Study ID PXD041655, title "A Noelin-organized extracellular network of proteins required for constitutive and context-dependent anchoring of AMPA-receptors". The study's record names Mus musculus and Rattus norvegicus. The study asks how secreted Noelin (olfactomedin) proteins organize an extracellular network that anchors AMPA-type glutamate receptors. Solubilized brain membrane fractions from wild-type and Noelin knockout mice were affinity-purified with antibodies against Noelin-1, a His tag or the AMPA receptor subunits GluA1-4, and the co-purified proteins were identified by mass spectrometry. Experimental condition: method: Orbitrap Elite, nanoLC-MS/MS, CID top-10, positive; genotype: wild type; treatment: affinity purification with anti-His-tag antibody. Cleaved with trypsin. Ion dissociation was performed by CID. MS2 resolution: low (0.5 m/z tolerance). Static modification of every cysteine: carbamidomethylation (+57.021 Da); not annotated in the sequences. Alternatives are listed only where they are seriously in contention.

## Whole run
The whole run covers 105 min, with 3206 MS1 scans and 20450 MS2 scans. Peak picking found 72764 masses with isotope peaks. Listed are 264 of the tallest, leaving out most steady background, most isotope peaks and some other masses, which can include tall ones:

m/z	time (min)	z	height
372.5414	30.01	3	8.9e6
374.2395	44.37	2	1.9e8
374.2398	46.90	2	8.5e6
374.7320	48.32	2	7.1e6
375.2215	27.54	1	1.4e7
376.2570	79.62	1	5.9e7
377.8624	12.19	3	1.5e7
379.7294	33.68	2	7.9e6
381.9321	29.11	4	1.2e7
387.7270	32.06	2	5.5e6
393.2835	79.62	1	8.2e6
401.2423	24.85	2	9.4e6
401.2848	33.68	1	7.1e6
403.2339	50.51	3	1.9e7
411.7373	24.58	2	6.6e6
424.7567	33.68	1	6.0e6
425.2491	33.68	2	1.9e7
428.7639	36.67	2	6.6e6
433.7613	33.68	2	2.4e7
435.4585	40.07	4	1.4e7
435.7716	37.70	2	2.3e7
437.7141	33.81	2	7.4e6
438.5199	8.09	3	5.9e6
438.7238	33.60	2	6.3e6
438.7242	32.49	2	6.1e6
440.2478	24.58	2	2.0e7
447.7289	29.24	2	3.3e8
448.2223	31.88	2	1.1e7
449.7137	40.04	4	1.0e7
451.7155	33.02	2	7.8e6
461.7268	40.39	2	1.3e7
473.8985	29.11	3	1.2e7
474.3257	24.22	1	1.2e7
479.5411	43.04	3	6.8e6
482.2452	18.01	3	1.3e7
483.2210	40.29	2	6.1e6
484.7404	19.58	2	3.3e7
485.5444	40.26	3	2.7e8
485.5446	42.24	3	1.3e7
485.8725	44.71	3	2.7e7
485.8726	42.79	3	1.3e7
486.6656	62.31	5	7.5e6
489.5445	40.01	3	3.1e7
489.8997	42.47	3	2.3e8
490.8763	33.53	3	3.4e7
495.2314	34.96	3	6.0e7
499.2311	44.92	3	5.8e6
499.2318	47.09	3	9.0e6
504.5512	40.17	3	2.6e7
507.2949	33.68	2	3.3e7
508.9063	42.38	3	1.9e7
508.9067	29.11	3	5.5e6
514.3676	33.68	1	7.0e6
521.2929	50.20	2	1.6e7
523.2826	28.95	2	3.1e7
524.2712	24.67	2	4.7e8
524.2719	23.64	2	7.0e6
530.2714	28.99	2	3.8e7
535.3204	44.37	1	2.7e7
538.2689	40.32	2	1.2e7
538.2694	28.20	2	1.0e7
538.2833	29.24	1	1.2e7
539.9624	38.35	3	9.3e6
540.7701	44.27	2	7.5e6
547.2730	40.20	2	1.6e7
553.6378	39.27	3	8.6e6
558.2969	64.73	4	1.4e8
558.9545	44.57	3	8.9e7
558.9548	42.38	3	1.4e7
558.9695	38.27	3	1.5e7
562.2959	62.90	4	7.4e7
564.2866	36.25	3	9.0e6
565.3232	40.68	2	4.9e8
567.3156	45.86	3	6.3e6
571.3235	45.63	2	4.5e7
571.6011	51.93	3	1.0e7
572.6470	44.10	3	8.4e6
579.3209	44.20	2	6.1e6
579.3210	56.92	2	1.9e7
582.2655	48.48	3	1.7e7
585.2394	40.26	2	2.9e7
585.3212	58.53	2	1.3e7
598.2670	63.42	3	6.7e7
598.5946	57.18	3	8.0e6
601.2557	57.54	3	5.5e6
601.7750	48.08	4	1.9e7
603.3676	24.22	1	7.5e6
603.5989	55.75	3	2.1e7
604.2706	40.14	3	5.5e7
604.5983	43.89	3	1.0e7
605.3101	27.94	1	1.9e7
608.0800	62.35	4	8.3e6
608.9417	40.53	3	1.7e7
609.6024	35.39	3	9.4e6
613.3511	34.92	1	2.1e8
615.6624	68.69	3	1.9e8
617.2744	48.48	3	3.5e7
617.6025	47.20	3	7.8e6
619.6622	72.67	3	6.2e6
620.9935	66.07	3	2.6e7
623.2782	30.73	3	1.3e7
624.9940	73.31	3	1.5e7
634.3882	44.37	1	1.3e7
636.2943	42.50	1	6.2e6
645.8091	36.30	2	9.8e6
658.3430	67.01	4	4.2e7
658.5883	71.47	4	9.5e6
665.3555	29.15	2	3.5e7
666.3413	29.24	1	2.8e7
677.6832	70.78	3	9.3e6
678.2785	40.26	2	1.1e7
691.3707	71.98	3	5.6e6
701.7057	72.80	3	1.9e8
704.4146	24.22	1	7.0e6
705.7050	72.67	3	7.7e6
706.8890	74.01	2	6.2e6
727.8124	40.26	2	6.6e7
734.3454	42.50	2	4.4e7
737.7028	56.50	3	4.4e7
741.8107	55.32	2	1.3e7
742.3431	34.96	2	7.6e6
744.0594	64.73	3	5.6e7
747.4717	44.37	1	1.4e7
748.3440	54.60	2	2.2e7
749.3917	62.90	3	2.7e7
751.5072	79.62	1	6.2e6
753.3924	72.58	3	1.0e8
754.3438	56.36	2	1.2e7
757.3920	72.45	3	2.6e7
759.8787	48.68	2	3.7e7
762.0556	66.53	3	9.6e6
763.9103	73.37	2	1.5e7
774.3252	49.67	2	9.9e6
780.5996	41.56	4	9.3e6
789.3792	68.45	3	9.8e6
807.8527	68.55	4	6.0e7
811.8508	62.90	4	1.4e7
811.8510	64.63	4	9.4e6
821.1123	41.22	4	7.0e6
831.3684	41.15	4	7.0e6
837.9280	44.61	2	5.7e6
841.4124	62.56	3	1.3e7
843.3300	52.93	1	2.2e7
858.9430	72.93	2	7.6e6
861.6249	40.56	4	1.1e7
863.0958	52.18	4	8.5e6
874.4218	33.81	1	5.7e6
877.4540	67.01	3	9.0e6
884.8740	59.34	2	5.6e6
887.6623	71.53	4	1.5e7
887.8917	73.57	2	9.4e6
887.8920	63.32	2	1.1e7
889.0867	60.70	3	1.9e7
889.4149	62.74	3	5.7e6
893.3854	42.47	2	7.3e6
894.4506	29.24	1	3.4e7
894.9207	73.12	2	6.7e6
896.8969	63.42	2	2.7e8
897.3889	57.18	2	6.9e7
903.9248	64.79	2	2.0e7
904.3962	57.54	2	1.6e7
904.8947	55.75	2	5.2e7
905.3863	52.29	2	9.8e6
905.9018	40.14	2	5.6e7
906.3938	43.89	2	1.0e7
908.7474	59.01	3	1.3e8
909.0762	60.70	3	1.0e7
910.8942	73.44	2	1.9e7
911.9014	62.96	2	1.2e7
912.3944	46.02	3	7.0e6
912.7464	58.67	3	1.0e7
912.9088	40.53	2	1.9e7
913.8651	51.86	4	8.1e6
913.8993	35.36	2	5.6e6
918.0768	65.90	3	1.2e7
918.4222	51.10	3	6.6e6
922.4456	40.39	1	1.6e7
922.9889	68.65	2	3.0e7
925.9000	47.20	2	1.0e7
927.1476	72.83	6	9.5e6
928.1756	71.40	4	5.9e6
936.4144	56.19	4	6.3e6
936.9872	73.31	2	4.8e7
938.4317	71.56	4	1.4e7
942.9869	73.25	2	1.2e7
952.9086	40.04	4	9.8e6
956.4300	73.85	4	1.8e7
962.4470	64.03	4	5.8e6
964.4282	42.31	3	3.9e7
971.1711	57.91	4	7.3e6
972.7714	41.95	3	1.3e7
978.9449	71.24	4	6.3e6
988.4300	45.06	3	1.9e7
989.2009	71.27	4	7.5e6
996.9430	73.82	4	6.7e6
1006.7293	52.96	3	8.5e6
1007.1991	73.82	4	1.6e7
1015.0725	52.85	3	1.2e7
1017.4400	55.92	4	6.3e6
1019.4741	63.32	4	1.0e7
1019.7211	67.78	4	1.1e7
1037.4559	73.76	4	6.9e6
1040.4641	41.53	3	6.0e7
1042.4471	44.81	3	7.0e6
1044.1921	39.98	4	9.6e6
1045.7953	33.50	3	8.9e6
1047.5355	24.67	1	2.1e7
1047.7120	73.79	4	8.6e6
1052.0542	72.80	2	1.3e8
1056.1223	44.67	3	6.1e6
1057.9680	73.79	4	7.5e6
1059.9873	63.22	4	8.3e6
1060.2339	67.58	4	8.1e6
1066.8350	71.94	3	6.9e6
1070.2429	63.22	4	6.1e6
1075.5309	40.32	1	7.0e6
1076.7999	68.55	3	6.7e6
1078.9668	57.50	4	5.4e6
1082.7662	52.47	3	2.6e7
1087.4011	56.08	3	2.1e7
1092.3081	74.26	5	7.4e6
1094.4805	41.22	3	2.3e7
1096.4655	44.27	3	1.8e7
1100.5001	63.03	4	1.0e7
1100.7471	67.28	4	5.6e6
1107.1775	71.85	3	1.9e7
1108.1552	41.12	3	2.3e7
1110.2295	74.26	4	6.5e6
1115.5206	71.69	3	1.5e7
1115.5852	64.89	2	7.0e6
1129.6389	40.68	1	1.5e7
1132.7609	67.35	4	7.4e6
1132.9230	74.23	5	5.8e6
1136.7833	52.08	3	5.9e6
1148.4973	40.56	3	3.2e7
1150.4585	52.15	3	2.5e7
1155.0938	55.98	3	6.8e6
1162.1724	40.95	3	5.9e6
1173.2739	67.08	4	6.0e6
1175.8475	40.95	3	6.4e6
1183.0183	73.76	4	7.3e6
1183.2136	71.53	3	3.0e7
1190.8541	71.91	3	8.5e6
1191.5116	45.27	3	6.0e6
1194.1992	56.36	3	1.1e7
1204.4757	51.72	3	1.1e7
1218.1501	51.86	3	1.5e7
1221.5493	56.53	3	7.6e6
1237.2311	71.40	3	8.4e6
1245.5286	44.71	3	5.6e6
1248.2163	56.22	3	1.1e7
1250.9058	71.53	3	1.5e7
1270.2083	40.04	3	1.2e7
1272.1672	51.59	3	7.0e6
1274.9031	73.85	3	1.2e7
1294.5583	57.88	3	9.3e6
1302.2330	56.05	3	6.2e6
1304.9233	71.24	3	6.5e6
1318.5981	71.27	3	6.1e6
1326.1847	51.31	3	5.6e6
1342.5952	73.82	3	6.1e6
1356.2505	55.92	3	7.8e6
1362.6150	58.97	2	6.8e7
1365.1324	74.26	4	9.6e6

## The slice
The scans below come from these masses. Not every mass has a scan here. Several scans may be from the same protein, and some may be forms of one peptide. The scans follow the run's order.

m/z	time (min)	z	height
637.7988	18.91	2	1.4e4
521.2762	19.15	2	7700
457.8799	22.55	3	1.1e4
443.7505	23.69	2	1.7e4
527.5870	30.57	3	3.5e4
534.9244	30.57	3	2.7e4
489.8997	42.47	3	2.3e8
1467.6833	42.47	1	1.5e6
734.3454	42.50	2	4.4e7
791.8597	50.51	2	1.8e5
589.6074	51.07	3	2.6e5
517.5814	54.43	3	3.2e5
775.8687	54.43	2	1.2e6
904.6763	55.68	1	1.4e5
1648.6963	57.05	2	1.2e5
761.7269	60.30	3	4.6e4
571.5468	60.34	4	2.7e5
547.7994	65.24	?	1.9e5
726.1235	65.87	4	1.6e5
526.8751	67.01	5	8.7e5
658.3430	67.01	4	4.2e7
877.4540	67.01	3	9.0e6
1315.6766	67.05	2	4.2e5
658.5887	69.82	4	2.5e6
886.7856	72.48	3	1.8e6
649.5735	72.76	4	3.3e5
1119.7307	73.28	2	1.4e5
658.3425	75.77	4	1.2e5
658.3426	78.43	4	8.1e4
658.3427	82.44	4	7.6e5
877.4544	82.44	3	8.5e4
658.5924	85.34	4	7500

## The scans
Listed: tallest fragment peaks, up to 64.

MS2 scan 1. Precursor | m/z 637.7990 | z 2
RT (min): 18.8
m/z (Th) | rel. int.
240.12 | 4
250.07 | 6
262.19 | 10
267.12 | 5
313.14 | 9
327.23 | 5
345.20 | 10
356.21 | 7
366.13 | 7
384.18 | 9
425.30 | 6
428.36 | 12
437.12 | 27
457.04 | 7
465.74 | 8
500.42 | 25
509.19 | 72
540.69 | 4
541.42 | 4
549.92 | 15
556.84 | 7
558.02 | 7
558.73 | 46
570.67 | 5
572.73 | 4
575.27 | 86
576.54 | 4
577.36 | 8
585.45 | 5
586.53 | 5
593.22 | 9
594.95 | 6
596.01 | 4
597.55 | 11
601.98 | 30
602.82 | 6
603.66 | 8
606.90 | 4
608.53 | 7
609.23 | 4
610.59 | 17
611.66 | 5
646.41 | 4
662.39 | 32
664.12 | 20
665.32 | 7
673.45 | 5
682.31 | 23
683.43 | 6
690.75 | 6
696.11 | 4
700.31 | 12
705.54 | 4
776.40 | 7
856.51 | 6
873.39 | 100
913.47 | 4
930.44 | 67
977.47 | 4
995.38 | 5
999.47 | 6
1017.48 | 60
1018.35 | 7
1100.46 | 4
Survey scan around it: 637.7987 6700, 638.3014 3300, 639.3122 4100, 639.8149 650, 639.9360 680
Annotated peaks:
262.19 y2
575.27 y5
662.39 y6
776.40 y7
873.39 y8
437.12 y8 2+
930.44 y9
465.74 y9 2+
1017.48 y10
509.19 y10 2+
558.73 y11 2+
345.20 b4
700.31 b8
1100.46 b12
428.36 y8-H2O 2+
913.47 y9-NH3
999.47 y10-H2O
500.42 y10-H2O 2+
549.92 y11-H2O 2+
240.12 b3-H2O
327.23 b4-H2O
384.18 b5-H2O
682.31 b8-H2O
995.38 b11-H2O
1018.35 y10 isotope
Hits:
#1 ASVSGPNSPSESR - very high, 99%

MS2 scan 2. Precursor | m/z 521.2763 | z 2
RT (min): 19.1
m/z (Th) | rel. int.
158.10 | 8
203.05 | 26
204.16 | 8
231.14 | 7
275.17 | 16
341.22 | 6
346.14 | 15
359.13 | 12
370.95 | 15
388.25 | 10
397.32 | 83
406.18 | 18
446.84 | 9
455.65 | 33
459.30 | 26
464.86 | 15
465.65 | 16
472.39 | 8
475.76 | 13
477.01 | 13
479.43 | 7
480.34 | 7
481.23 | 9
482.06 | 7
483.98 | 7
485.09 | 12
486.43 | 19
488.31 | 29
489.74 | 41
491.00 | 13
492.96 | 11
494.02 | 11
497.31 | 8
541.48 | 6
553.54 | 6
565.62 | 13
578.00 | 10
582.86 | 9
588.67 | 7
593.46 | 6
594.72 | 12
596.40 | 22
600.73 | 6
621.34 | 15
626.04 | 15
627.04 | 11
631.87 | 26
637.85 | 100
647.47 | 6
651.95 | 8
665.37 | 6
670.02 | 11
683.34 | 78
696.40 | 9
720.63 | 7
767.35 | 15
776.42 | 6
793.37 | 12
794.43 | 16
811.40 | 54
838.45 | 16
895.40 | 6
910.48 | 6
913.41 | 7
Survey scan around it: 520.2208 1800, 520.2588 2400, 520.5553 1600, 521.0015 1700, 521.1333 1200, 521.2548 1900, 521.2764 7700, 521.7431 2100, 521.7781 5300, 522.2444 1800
Annotated peaks:
204.16 y2
275.17 y3
346.14 y4
459.30 y5
596.40 y6
683.34 y7
811.40 y8
406.18 y8 2+
910.48 y9
455.65 y9 2+
231.14 b2
359.13 b3
696.40 b6
767.35 b7
838.45 b8
895.40 b9
665.37 y7-H2O
793.37 y8-H2O
794.43 y8-NH3
397.32 y8-H2O 2+
341.22 b3-H2O
203.05 a2
Hits:
#1 MVQSHLAAGK - very high, 99%

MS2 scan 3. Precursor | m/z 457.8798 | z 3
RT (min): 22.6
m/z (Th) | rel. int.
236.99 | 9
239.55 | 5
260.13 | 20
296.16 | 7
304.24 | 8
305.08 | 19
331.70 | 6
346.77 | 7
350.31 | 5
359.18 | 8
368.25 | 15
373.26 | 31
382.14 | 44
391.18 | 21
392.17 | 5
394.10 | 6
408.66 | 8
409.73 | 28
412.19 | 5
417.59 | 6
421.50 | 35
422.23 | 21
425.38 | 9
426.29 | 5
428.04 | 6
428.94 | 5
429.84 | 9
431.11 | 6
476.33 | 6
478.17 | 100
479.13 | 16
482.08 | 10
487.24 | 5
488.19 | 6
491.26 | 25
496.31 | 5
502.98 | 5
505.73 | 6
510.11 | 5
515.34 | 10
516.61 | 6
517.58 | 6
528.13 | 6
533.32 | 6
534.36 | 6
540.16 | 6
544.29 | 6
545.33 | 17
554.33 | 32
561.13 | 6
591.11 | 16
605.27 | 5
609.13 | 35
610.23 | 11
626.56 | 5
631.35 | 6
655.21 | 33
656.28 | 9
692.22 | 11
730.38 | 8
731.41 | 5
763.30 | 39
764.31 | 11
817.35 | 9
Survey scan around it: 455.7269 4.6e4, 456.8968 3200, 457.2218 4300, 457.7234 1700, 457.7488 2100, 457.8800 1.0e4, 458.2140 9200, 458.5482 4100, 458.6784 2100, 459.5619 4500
Annotated peaks:
304.24 y2
391.18 y3
478.17 y4
609.13 y5
305.08 y5 2+
476.33 y9 2+
554.33 y10 2+
605.27 b5
692.22 b6
346.77 b6 2+
763.30 b7
382.14 b7 2+
491.26 b9 2+
545.33 y10-H2O 2+
236.99 a2
392.17 y3 isotope
479.13 y4 isotope
610.23 y5 isotope
764.31 b7 isotope
Hits:
#1 TYRPSSAMSSER - very high, 99%

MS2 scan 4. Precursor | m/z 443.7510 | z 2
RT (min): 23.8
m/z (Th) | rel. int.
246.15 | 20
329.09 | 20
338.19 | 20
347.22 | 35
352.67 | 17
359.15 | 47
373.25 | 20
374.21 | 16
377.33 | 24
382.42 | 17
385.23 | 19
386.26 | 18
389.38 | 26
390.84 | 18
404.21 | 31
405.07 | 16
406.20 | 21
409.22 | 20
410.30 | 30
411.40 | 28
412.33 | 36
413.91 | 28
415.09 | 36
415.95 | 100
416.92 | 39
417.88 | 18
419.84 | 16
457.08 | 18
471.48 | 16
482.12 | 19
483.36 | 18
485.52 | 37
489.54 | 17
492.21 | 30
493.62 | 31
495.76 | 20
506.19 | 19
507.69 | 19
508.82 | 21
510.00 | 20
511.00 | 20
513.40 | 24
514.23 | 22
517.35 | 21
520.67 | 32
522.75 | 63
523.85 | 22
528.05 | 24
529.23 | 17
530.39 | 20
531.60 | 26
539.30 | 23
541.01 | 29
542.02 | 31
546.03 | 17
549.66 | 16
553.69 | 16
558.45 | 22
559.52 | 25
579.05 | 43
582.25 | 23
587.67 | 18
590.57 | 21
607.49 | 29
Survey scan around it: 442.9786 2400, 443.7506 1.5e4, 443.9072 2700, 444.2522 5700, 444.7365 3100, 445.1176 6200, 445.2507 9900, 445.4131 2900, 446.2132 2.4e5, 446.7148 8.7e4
Annotated peaks:
246.15 y2
359.15 y3
415.09 b4
528.05 b5
Hits:
#1 [Acetyl]-LDGSLLAR - very low, 30%

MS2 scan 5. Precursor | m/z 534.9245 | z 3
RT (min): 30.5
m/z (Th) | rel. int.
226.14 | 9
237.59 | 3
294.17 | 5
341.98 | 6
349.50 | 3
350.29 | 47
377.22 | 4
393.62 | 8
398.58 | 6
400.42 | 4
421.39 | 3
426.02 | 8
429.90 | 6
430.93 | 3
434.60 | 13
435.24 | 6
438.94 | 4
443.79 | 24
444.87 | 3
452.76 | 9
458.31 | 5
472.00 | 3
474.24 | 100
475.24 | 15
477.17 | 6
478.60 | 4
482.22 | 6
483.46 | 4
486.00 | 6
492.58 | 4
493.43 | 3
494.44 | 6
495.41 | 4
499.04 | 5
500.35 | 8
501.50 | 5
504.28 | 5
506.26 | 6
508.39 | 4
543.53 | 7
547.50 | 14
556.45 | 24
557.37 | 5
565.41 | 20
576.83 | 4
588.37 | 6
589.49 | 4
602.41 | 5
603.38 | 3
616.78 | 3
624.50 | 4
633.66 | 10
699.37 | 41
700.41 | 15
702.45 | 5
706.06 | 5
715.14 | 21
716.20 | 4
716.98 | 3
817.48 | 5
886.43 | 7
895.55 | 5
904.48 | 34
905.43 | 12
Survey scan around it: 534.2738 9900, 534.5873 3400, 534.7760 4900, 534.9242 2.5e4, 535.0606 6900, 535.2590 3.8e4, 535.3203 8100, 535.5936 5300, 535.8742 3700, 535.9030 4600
Annotated peaks:
377.22 y3
474.24 y4
602.41 y5
699.37 y6
350.29 y6 2+
508.39 y9 2+
576.83 y10 2+
633.66 y11 2+
226.14 b4 2+
588.37 b5
817.48 b7
904.48 b8
452.76 b8 2+
565.41 b10 2+
443.79 b8-H2O 2+
556.45 b10-H2O 2+
715.14 y12 2+ or b13 2+
475.24 y4 isotope
700.41 y6 isotope
905.43 b8 isotope
Hits:
#1 SSYLHQTSPQPAMR - very high, 99%

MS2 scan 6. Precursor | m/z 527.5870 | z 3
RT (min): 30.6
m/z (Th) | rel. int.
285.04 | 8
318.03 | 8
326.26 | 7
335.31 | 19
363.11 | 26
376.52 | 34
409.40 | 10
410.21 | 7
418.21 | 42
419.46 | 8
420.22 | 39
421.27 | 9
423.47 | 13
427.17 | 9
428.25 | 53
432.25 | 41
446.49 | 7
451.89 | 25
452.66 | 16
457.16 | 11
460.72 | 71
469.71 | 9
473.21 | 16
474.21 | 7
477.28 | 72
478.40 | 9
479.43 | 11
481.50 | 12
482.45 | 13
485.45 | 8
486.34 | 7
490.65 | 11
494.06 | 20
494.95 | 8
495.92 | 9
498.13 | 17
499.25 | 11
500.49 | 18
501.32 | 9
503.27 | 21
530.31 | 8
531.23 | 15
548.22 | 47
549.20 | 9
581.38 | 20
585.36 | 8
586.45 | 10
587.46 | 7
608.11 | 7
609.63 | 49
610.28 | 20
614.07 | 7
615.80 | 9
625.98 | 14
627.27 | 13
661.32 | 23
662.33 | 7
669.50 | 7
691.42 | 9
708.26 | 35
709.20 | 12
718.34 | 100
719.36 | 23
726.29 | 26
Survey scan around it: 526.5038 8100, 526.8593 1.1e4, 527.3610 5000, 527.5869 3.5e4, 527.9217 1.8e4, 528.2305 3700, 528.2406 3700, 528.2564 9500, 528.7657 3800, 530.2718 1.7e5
Annotated peaks:
420.22 y4
548.22 y5
661.32 y6
718.34 y7
428.25 y8 2+
609.63 y11 2+
363.11 b3
627.27 b5
726.29 b6
432.25 b7 2+
460.72 b8 2+
581.38 b10 2+
531.23 y5-NH3
669.50 y12-H2O 2+
708.26 b6-H2O
421.27 y4 isotope
549.20 y5 isotope
662.33 y6 isotope
709.20 b6-H2O isotope
719.36 y7 isotope
Hits:
#1 [Gln->pyro-Glu]-QNHYTVHGLQSGTR - very high, 99%

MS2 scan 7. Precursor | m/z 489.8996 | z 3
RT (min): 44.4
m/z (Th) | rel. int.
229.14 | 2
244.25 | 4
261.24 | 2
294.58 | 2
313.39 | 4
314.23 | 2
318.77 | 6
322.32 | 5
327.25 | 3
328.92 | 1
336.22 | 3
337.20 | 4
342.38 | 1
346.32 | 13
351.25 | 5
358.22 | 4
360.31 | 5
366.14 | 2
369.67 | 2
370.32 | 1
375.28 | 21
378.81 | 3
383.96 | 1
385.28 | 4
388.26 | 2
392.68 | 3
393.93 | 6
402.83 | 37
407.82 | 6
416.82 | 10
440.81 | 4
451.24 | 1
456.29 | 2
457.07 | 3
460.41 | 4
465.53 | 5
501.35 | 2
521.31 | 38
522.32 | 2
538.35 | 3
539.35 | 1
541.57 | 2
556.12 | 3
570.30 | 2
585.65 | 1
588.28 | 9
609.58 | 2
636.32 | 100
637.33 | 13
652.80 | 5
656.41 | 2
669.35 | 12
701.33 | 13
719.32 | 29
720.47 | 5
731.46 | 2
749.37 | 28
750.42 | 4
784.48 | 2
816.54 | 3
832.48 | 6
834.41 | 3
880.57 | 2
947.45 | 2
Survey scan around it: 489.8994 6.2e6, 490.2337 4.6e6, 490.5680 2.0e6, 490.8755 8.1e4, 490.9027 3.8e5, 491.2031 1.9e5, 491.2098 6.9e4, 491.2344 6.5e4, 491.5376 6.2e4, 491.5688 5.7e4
Annotated peaks:
244.25 y2
358.22 y3
521.31 y4
636.32 y5
749.37 y6
375.28 y6 2+
440.81 y7 2+
388.26 b3
501.35 b4
588.28 b5
719.32 b6
832.48 b7
416.82 b7 2+
947.45 b8
570.30 b5-H2O
701.33 b6-H2O
522.32 y4 isotope
637.33 y5 isotope
720.47 b6 isotope
750.42 y6 isotope
Hits:
#1 YSHISMLDYNPK - very high, 99%

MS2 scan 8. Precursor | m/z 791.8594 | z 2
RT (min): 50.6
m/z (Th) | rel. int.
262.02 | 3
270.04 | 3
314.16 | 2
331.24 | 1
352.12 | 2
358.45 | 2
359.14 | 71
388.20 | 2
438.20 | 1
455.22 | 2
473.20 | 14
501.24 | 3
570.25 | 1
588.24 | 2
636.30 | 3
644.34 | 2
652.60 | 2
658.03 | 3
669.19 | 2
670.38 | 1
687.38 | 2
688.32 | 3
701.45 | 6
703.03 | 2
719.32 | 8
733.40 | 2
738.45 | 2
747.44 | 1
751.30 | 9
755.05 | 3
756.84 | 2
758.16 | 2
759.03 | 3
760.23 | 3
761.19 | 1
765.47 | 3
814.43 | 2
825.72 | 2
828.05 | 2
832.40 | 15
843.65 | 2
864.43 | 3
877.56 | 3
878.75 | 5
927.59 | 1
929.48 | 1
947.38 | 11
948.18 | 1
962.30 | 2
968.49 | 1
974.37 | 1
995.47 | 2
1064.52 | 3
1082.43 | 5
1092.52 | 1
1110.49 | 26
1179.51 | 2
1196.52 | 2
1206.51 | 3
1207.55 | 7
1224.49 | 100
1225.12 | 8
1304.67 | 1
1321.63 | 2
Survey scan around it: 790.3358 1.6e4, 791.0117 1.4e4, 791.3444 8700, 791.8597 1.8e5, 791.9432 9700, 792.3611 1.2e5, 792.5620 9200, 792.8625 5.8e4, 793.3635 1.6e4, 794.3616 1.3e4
Against scan 7, the neutral mass is about 115.03 Da heavier. The peaks in common include that scan's b4, b5, b6, b7 and b8. Shifted by that mass: scan 7's y2 to 359.14 (y3 here), y3 to 473.20 (y4 here), y4 to 636.30 (y5 here), y5 to 751.30 (y6 here), y6 to 864.43 (y7 here).
Annotated peaks:
262.02 y2
359.14 y3
473.20 y4
636.30 y5
751.30 y6
864.43 y7
995.47 y8
501.24 b4
588.24 b5
719.32 b6
832.40 b7
947.38 b8
1110.49 b9
1224.49 b10
1064.52 y9-H2O
814.43 b7-H2O
1206.51 b10-H2O
1207.55 b10-NH3
1196.52 a10
Hits:
#1 YSHISMLDYNPKD - very high, 99%

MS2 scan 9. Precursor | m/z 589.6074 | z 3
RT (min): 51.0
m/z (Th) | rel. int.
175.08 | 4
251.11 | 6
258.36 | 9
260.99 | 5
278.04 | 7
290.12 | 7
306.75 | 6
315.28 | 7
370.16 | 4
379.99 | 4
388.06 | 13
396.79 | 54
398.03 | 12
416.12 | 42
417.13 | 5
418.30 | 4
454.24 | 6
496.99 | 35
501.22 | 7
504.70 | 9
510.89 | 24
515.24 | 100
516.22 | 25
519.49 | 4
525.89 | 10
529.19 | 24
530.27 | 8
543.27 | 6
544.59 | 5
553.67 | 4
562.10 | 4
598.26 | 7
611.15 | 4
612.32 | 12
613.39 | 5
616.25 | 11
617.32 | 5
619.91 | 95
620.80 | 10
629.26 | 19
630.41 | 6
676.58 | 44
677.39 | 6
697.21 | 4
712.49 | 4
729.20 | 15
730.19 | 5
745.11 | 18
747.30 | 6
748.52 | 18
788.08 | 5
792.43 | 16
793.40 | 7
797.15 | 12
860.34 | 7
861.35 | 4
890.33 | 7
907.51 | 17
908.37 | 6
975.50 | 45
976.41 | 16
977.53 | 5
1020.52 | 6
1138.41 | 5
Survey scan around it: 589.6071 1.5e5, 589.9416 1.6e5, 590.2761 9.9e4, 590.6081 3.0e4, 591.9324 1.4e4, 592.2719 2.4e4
Annotated peaks:
175.08 y1
290.12 y2
515.24 y4
258.36 y4 2+
629.26 y5
315.28 y5 2+
792.43 y6
396.79 y6 2+
907.51 y7
454.24 y7 2+
1020.52 y8
510.89 y8 2+
619.91 y10 2+
676.58 y11 2+
745.11 y12 2+
496.99 y12 3+
416.12 b3
529.19 b4
616.25 b5
747.30 b6
860.34 b7
975.50 b8
1138.41 b9
797.15 b13 2+
612.32 y5-NH3
890.33 y7-NH3
260.99 b2-H2O
598.26 b5-H2O
729.20 b6-H2O
251.11 a2
388.06 a3
501.22 a4
417.13 b3 isotope
516.22 y4 isotope
530.27 b4 isotope
613.39 y5-NH3 isotope
617.32 b5 isotope
630.41 y5 isotope
730.19 b6-H2O isotope
793.40 y6 isotope
861.35 b7 isotope
908.37 y7 isotope
976.41 b8 isotope
Hits:
#1 [Formyl]-YSHISMLDYNPKDR - high, 90%

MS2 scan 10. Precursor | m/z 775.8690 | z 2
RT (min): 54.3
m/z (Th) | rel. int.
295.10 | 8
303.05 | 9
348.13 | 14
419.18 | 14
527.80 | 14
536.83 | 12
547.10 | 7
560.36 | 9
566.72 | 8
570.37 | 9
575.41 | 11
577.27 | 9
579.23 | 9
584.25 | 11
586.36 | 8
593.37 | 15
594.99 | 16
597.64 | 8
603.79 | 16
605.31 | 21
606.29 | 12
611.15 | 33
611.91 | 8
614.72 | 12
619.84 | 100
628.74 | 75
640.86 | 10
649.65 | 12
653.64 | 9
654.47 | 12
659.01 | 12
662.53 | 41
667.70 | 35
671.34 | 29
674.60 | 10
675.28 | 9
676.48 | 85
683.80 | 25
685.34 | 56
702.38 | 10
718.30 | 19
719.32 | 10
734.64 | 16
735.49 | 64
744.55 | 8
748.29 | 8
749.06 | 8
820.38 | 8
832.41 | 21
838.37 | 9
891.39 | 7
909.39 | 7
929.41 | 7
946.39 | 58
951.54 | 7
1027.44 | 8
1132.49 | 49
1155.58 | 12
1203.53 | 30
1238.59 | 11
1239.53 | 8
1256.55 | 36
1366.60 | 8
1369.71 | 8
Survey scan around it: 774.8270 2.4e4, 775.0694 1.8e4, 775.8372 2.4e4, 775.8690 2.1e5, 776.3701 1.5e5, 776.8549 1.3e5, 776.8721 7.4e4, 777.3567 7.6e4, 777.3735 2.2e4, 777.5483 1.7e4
Annotated peaks:
295.10 y2
718.30 y6
832.41 y7
946.39 y8
1132.49 y9
566.72 y9 2+
1203.53 y10
1366.60 y11
683.80 y11 2+
348.13 b3
419.18 b4
605.31 b5
1027.44 b9
1155.58 b10
1256.55 b11
628.74 b11 2+
1369.71 b12
685.34 b12 2+
929.41 y8-NH3
593.37 y10-H2O 2+
702.38 b6-NH3
1238.59 b11-H2O
577.27 a5
Hits:
#1 ALYAWNNGHQTLY - very high, 99%

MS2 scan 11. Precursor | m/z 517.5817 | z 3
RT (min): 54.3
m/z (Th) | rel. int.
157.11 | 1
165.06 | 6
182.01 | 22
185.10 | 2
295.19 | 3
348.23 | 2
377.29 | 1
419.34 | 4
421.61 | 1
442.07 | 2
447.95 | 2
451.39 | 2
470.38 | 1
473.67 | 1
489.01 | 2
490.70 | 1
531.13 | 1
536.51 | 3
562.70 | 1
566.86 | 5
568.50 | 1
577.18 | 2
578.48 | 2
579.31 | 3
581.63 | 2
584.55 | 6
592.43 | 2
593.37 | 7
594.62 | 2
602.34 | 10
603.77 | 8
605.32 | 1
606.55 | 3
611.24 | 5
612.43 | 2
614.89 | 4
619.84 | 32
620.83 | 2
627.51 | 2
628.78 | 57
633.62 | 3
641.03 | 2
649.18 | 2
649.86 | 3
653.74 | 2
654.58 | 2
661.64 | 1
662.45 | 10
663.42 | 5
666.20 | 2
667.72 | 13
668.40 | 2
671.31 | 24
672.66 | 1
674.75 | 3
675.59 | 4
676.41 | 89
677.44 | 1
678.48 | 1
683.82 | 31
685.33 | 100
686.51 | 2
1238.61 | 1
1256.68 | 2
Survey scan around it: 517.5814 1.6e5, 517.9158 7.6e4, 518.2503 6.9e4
The same neutral mass as scan 10, at another charge and at about the same time. Recurring here: that scan's b4, b11 2+, b12 2+, y2, y9 2+ and y11 2+.
Annotated peaks:
182.01 y1
295.19 y2
566.86 y9 2+
602.34 y10 2+
683.82 y11 2+
185.10 b2
419.34 b4
578.48 b10 2+
628.78 b11 2+
685.33 b12 2+
593.37 y10-H2O 2+
619.84 b11-H2O 2+
676.41 b12-H2O 2+
Hits:
#1 ALYAWNNGHQTLY - very high, 99%

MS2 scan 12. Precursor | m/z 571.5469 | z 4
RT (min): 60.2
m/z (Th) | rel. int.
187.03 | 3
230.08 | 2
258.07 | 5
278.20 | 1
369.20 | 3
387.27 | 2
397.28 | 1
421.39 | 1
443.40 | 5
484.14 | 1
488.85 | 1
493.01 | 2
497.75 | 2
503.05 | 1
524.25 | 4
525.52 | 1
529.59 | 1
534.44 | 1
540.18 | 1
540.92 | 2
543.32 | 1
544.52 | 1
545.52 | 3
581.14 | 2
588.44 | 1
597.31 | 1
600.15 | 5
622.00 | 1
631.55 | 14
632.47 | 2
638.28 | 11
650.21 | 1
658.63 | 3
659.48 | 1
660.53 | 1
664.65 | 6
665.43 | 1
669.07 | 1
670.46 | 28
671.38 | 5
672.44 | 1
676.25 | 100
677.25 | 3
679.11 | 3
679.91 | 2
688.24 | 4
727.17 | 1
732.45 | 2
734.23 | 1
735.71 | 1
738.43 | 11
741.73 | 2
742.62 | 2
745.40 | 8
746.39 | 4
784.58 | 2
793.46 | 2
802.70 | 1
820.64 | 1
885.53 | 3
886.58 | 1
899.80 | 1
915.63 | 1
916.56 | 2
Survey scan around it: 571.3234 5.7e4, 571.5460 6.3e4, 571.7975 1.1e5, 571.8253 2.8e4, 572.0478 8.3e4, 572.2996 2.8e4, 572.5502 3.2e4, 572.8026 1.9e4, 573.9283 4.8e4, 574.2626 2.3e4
Annotated peaks:
524.25 y4
784.58 y6
885.53 y7
443.40 y7 2+
631.55 y10 2+
738.43 y12 2+
638.28 y16 3+
676.25 y17 3+
258.07 b2
369.20 y3-H2O
670.46 y17-NH3 3+ or y17-H2O 3+
886.58 y7 isotope
Hits:
#1 AWNNGHQTLYNVTLFHVIR - very high, 99%

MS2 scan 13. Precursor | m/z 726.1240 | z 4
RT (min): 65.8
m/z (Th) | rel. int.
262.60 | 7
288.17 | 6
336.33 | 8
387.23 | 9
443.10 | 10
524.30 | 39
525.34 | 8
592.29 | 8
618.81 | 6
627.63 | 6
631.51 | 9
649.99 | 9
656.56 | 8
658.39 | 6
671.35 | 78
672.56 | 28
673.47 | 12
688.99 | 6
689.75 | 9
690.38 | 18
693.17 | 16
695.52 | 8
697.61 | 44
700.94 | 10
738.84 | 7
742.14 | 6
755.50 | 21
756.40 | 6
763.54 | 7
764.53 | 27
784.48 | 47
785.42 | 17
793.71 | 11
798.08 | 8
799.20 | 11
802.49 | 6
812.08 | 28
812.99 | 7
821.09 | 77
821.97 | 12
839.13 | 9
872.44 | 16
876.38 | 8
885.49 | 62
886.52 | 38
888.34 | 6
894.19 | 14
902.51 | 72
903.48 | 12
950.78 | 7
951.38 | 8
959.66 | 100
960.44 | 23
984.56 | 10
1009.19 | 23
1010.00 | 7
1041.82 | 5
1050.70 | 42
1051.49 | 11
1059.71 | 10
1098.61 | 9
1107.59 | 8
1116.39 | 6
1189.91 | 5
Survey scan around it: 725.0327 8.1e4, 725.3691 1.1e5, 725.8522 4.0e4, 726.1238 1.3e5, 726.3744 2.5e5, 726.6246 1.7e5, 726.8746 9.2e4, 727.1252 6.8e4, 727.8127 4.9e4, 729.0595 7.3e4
Relative to scan 12, the neutral mass is about 618.31 Da heavier. Recurring here: that scan's y4, y6, y7 and y10 2+. Moved by the same mass: scan 12's b2 to 876.38 (b7 here).
Annotated peaks:
288.17 y2
387.23 y3
524.30 y4
262.60 y4 2+
671.35 y5
336.33 y5 2+
784.48 y6
885.49 y7
984.56 y8
1098.61 y9
631.51 y10 2+
802.49 y13 2+
690.38 b6
876.38 b7
649.99 b11 2+
764.53 b13 2+
821.09 b14 2+
902.51 b15 2+
959.66 b16 2+
1009.19 b17 2+
1059.71 b18 2+
839.13 b21 3+
755.50 b13-H2O 2+
812.08 b14-H2O 2+
1050.70 b18-H2O 2+
793.71 b20 3+ or y13-H2O 2+
525.34 y4 isotope
785.42 y6 isotope
886.52 y7 isotope
Hits:
#1 DRALYAWNNGHQTLYNVTLFHVIR - very high, 99%

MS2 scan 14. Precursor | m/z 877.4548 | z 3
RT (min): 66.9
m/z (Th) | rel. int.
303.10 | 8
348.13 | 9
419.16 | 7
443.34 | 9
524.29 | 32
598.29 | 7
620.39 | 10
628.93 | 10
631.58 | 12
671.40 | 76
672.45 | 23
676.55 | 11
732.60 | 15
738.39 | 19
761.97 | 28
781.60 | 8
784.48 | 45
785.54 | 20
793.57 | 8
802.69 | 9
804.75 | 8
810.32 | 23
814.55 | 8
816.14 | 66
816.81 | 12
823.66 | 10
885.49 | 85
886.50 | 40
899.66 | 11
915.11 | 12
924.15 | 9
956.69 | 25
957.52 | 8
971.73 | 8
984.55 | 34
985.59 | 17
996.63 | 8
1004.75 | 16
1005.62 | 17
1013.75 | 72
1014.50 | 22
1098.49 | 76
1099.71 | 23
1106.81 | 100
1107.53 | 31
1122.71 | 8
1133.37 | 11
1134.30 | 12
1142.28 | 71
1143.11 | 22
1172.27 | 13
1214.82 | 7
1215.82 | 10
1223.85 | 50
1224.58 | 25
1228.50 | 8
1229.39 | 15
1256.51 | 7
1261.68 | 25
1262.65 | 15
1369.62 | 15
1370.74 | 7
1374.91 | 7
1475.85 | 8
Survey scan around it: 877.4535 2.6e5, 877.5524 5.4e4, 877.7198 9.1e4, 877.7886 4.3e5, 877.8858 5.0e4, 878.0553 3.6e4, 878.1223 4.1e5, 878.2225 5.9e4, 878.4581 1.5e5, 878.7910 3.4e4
Relative to scan 13, this peptide measures about 271.12 Da lighter. Recurring here: scan 13's y4, y5, y6, y7, y8, y9, y10 2+ and y13 2+. Shifted by that mass, divided by the ion's charge: that scan's b6 to 419.16 (b4 here), b13 2+ to 628.93 (b11 2+ here), b16 2+ to 823.66 (b14 2+ here), b18 2+ to 924.15 (b16 2+ here).
Annotated peaks:
524.29 y4
671.40 y5
784.48 y6
885.49 y7
443.34 y7 2+
984.55 y8
1098.49 y9
1261.68 y10
631.58 y10 2+
1374.91 y11
1475.85 y12
738.39 y12 2+
802.69 y13 2+
899.66 y15 2+
956.69 y16 2+
1013.75 y17 2+
1106.81 y18 2+
1142.28 y19 2+
761.97 y19 3+
1223.85 y20 2+
816.14 y20 3+
348.13 b3
419.16 b4
303.10 b5 2+
1256.51 b11
628.93 b11 2+
1369.62 b12
823.66 b14 2+
924.15 b16 2+
1122.71 b19 2+
1172.27 b20 2+
1228.50 b21 2+
793.57 y13-H2O 2+
1214.82 y20-H2O 2+
915.11 b16-H2O 2+
672.45 y5 isotope
785.54 y6 isotope
886.50 y7 isotope
985.59 y8 isotope
1262.65 y10 isotope
1370.74 b12 isotope
Hits:
#1 ALYAWNNGHQTLYNVTLFHVIR - very high, 99%

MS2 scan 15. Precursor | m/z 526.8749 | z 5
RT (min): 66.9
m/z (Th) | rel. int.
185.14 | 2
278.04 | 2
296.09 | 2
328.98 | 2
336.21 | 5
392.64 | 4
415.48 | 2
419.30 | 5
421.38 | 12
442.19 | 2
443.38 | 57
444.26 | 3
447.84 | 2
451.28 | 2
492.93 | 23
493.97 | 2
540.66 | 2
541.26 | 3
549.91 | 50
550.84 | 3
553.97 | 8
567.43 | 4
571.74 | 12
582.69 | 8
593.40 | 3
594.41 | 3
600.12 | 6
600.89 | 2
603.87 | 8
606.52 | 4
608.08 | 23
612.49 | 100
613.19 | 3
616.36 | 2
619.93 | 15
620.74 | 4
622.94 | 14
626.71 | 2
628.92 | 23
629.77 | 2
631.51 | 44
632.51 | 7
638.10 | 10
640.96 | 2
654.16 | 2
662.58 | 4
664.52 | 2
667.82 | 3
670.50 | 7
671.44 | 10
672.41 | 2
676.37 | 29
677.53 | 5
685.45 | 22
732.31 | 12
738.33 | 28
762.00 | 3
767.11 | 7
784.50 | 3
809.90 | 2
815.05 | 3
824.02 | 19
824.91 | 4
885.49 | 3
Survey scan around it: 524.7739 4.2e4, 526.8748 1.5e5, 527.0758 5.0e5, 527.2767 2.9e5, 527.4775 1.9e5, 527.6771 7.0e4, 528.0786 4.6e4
The same neutral mass as scan 14, in a different charge state and at about the same time. Shared peaks include scan 14's b4, b11 2+, b14 2+, y5, y6, y7, y7 2+ and y10 2+.
Annotated peaks:
671.44 y5
784.50 y6
885.49 y7
443.38 y7 2+
549.91 y9 2+
631.51 y10 2+
638.10 y16 3+
185.14 b2
419.30 b4
628.92 b11 2+
685.45 b12 2+
767.11 b13 2+
824.02 b14 2+
619.93 b11-H2O 2+
492.93 y8 2+ or y12 3+
676.37 b12-H2O 2+ or y17 3+
738.33 y12 2+ or y18 3+
672.41 y5 isotope
Hits:
#1 ALYAWNNGHQTLYNVTLFHVIR - very high, 99%

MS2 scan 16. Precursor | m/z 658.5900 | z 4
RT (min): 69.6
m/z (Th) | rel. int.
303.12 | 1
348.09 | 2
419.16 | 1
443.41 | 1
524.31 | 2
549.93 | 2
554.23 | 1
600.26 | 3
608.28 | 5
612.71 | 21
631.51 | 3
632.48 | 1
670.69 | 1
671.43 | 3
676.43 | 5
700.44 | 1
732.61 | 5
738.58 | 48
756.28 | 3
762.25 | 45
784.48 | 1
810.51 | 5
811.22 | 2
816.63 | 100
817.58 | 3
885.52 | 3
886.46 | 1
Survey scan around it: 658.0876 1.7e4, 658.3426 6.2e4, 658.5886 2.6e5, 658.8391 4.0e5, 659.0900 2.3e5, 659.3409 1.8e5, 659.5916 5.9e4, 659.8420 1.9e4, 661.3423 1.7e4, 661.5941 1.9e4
Compared with scan 14, this peptide measures about 0.99 Da heavier. The peaks in common include that scan's y5, y7, y10 2+, y12 2+, y19 3+ and y20 3+.
Annotated peaks:
671.43 y5
885.52 y7
631.51 y10 2+
738.58 y12 2+
600.26 y15 3+
676.43 y17 3+
762.25 y19 3+
816.63 y20 3+
886.46 y7 isotope
Hits:
#1 ALYAWNN[Deamidated]GHQTLYNVTLFHVIR - moderate, 65%
#2 ALYAWN[Deamidated]NGHQTLYNVTLFHVIR - very low, 15%
The peaks do not settle the modification site.

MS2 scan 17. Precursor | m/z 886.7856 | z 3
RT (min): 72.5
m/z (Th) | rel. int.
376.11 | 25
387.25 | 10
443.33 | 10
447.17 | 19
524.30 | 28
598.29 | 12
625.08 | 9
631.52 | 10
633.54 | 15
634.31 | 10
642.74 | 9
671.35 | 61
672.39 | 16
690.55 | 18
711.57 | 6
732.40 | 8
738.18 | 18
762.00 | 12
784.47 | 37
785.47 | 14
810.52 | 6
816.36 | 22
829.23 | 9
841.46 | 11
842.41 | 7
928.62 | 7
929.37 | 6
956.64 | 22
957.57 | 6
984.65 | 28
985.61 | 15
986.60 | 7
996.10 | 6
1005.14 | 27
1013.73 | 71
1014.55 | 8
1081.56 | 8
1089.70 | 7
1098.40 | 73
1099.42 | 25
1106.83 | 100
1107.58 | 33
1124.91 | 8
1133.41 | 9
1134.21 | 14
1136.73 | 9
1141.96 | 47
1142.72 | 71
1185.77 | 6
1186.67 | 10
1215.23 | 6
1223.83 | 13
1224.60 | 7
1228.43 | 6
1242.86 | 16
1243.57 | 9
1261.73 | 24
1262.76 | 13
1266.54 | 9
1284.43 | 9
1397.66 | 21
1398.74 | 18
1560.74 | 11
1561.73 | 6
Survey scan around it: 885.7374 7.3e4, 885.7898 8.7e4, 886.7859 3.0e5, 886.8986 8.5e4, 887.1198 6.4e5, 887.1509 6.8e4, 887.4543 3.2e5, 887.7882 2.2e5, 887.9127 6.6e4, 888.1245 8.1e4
Relative to scan 14, this peptide measures about 27.99 Da heavier. Shared peaks include that scan's y10 2+, y16 2+, y17 2+, y18 2+, y19 2+, y19 3+, y20 2+ and y20 3+. Shifted by that mass, divided by the ion's charge: scan 14's b3 to 376.11, b4 to 447.17, b11 to 1284.43, b11 2+ to 642.74, b12 to 1397.66.
Annotated peaks:
387.25 y3
524.30 y4
671.35 y5
784.47 y6
443.33 y7 2+
984.65 y8
1261.73 y10
631.52 y10 2+
956.64 y16 2+
1013.73 y17 2+
1106.83 y18 2+
1141.96 y19 2+
762.00 y19 3+
1223.83 y20 2+
816.36 y20 3+
376.11 b3
447.17 b4
1284.43 b11
642.74 b11 2+
1397.66 b12
1560.74 b13
1136.73 b19 2+
1242.86 b21 2+
1081.56 y9-NH3
1266.54 b11-H2O
690.55 b12-H2O 2+
738.18 y18 3+ or y12 2+
672.39 y5 isotope
785.47 y6 isotope
985.61 y8 isotope
1262.76 y10 isotope
1398.74 b12 isotope
1561.73 b13 isotope
Hits:
#1 [Formyl]-ALYAWNNGHQTLYNVTLFHVIR - high, 90%

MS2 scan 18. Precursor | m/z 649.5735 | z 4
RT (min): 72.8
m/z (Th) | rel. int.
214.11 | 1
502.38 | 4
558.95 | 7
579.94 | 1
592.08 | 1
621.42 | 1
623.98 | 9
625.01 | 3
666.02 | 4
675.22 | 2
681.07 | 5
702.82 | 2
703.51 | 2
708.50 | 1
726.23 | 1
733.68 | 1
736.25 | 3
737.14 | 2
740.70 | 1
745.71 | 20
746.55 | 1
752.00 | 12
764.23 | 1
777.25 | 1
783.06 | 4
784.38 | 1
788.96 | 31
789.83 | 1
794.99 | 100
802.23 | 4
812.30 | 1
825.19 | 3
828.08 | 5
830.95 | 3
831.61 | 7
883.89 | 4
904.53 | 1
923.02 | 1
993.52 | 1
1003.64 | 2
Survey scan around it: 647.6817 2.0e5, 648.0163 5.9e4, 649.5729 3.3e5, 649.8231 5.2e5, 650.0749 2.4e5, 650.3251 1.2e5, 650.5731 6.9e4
Annotated peaks:
502.38 y8 2+
558.95 y9 2+
623.98 y10 2+
681.07 y11 2+
745.71 y12 2+
883.89 y14 2+
752.00 y18 3+
794.99 y19 3+
828.08 y20 3+
Hits:
#1 NVEEETKYIELMIVNDHLMFK - very high, 99%

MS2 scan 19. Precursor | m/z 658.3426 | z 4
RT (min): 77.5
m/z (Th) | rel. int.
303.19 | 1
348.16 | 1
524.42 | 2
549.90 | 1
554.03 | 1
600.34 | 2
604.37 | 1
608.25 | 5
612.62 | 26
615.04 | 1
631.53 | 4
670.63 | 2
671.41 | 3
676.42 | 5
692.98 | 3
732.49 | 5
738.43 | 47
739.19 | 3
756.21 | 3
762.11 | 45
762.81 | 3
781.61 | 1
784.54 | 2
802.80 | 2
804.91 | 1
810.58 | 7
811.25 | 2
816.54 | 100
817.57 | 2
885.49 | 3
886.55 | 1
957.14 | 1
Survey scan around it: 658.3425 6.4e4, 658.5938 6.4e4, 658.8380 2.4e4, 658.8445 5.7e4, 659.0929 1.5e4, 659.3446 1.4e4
The same neutral mass as scan 14, at another charge, but 11 min later. The peaks in common include scan 14's y5, y7, y10 2+, y12 2+, y19 3+ and y20 3+.
Annotated peaks:
671.41 y5
885.49 y7
631.53 y10 2+
738.43 y12 2+
762.11 y19 3+
816.54 y20 3+
886.55 y7 isotope
Hits:
#1 ALYAWNNGHQTLYNVTLFHVIR - very high, 99%

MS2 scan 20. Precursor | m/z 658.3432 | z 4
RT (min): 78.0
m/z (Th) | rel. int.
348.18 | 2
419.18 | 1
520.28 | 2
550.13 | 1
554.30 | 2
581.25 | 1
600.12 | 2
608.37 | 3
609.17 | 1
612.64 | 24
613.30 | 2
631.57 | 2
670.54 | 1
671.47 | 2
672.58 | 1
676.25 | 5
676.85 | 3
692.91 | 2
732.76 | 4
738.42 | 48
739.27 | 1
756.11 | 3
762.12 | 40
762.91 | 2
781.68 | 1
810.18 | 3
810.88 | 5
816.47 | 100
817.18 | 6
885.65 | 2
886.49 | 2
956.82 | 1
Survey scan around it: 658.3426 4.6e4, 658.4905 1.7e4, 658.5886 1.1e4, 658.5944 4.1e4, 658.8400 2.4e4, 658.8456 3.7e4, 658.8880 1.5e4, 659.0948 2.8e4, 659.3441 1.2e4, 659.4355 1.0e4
Same neutral mass as scan 14, in a different charge state, but 11 min later. Shared peaks include that scan's b3, y7 and y19 3+.
Annotated peaks:
885.65 y7
762.12 y19 3+
348.18 b3
738.42 y12 2+ or y18 3+
816.47 y20 3+ or b7-NH3
Hits:
#1 ALYAWNNGHQTLYNVTLFHVIR - very high, 99%

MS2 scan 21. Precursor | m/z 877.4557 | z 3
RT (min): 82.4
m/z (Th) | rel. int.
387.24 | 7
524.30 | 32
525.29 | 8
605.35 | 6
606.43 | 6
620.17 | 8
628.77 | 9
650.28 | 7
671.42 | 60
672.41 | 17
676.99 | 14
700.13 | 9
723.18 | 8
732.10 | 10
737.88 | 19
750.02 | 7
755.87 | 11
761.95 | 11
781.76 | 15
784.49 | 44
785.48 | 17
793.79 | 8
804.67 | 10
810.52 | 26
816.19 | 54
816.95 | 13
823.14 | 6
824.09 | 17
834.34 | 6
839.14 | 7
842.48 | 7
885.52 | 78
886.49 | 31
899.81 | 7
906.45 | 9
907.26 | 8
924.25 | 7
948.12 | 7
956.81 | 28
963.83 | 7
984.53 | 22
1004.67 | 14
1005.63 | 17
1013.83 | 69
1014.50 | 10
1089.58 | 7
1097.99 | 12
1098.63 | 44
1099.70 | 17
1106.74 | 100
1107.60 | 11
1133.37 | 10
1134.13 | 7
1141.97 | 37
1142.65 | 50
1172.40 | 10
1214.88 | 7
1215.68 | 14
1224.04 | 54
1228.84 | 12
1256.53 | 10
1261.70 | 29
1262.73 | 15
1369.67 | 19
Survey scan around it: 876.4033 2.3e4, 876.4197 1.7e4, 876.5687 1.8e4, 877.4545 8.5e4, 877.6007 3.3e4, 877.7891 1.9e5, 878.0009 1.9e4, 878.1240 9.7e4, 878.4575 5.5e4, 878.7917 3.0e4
Same precursor as scan 14, but 16 min later. Recurring here: scan 14's y15 2+, y16 2+, y17 2+, y18 2+, y19 2+, y19 3+, y20 2+ and y20 3+.
Annotated peaks:
387.24 y3
524.30 y4
671.42 y5
784.49 y6
885.52 y7
984.53 y8
1098.63 y9
1261.70 y10
899.81 y15 2+
956.81 y16 2+
1013.83 y17 2+
1106.74 y18 2+
1141.97 y19 2+
761.95 y19 3+
1224.04 y20 2+
816.19 y20 3+
605.35 b5
1256.53 b11
628.77 b11 2+
1369.67 b12
824.09 b14 2+
1172.40 b20 2+
781.76 b20 3+
1228.84 b21 2+
1004.67 y17-H2O 2+
525.29 y4 isotope
672.41 y5 isotope
785.48 y6 isotope
886.49 y7 isotope
1099.70 y9 isotope
1262.73 y10 isotope
Hits:
#1 ALYAWNNGHQTLYNVTLFHVIR - very high, 99%

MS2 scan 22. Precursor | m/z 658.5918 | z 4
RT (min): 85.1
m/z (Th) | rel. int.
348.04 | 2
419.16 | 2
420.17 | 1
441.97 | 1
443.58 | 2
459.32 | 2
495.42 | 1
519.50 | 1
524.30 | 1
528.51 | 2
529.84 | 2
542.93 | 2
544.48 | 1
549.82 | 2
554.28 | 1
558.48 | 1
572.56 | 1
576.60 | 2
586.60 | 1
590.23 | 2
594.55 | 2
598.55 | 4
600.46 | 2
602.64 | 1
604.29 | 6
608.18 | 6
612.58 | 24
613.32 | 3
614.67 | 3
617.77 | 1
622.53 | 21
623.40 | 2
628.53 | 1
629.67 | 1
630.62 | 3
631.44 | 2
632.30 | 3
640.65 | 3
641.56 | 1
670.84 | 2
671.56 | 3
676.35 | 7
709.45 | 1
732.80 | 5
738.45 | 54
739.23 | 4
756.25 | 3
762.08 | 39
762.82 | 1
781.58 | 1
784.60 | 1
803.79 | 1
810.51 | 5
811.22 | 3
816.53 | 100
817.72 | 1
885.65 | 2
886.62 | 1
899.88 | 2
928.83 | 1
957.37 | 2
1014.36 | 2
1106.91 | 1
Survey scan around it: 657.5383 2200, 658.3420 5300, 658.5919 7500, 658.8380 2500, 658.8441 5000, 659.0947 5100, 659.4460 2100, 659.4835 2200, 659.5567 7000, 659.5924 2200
Compared with scan 21, the neutral mass is about 0.99 Da heavier. Recurring here: scan 21's y5, y7, y19 3+ and y20 3+.
Annotated peaks:
671.56 y5
885.65 y7
738.45 y12 2+
1014.36 y17 2+
762.08 y19 3+
816.53 y20 3+
348.04 b3
419.16 b4
622.53 y10-H2O 2+
886.62 y7 isotope
Hits:
#1 ALYAWNN[Deamidated]GHQTLYNVTLFHVIR - low, 55%
#2 ALYAWNNGHQTLYNVTLFHVIR selected as M+1 - very low, 25%
#3 ALYAWNNGHQ[Deamidated]TLYNVTLFHVIR - very low, 5%
#4 ALYAWN[Deamidated]NGHQTLYNVTLFHVIR - very low, 5%

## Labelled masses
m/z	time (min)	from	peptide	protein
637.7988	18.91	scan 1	ASVSGPNSPSESR	Mid2
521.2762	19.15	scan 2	MVQSHLAAGK	Syt7
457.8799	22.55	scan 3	TYRPSSAMSSER	Mid2
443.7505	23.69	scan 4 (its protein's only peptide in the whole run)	[Acetyl]-LDGSLLAR (only a guess)	Wnt9a, if the peptide is right (rests on one peptide)
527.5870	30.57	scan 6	[Gln->pyro-Glu]-QNHYTVHGLQSGTR	Mid2
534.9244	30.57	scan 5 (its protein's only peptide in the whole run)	SSYLHQTSPQPAMR	Pak5 (rests on one peptide)
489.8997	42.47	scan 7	YSHISMLDYNPK	Olfm1
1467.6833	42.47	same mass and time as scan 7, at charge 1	YSHISMLDYNPK	Olfm1
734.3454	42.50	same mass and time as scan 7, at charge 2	YSHISMLDYNPK	Olfm1
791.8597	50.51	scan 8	YSHISMLDYNPKD	Olfm1
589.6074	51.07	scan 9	[Formyl]-YSHISMLDYNPKDR	Olfm1
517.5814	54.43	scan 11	ALYAWNNGHQTLY	Olfm1
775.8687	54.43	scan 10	ALYAWNNGHQTLY	Olfm1
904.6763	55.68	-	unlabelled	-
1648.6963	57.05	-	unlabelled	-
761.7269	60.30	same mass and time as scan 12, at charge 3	AWNNGHQTLYNVTLFHVIR	Olfm1
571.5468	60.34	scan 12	AWNNGHQTLYNVTLFHVIR	Olfm1
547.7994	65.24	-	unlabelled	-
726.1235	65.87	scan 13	DRALYAWNNGHQTLYNVTLFHVIR	Olfm1
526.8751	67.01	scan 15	ALYAWNNGHQTLYNVTLFHVIR	Olfm1
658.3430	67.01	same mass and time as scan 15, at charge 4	ALYAWNNGHQTLYNVTLFHVIR	Olfm1
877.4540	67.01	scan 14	ALYAWNNGHQTLYNVTLFHVIR	Olfm1
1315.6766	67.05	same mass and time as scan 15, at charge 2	ALYAWNNGHQTLYNVTLFHVIR	Olfm1
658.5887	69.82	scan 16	ALYAWNN[Deamidated]GHQTLYNVTLFHVIR (uncertain)	Olfm1, if the peptide is right
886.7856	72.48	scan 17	[Formyl]-ALYAWNNGHQTLYNVTLFHVIR	Olfm1
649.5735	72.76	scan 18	NVEEETKYIELMIVNDHLMFK	Adam22
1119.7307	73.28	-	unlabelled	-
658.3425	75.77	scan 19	ALYAWNNGHQTLYNVTLFHVIR	Olfm1
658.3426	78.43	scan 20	ALYAWNNGHQTLYNVTLFHVIR	Olfm1
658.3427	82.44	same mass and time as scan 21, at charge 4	ALYAWNNGHQTLYNVTLFHVIR	Olfm1
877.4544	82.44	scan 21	ALYAWNNGHQTLYNVTLFHVIR	Olfm1
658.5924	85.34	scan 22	ALYAWNN[Deamidated]GHQTLYNVTLFHVIR (modification uncertain)	Olfm1

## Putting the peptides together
- Scans 1, 3 and 6: 3 peptides of Probable E3 ubiquitin-protein ligase MID2 (Mid2, Q9QUS6). These scans cover residues 109-121, 125-136 and 465-478 of its 705 residues.
- Scans 7, 8, 9, 10, 11, 12, 13, 14, 15, 17, 19, 20, 21 and 22: 7 peptides of Noelin (Olfm1, O88998). These scans cover residues 446-481 of its 485 residues. Scan 16 may belong here too.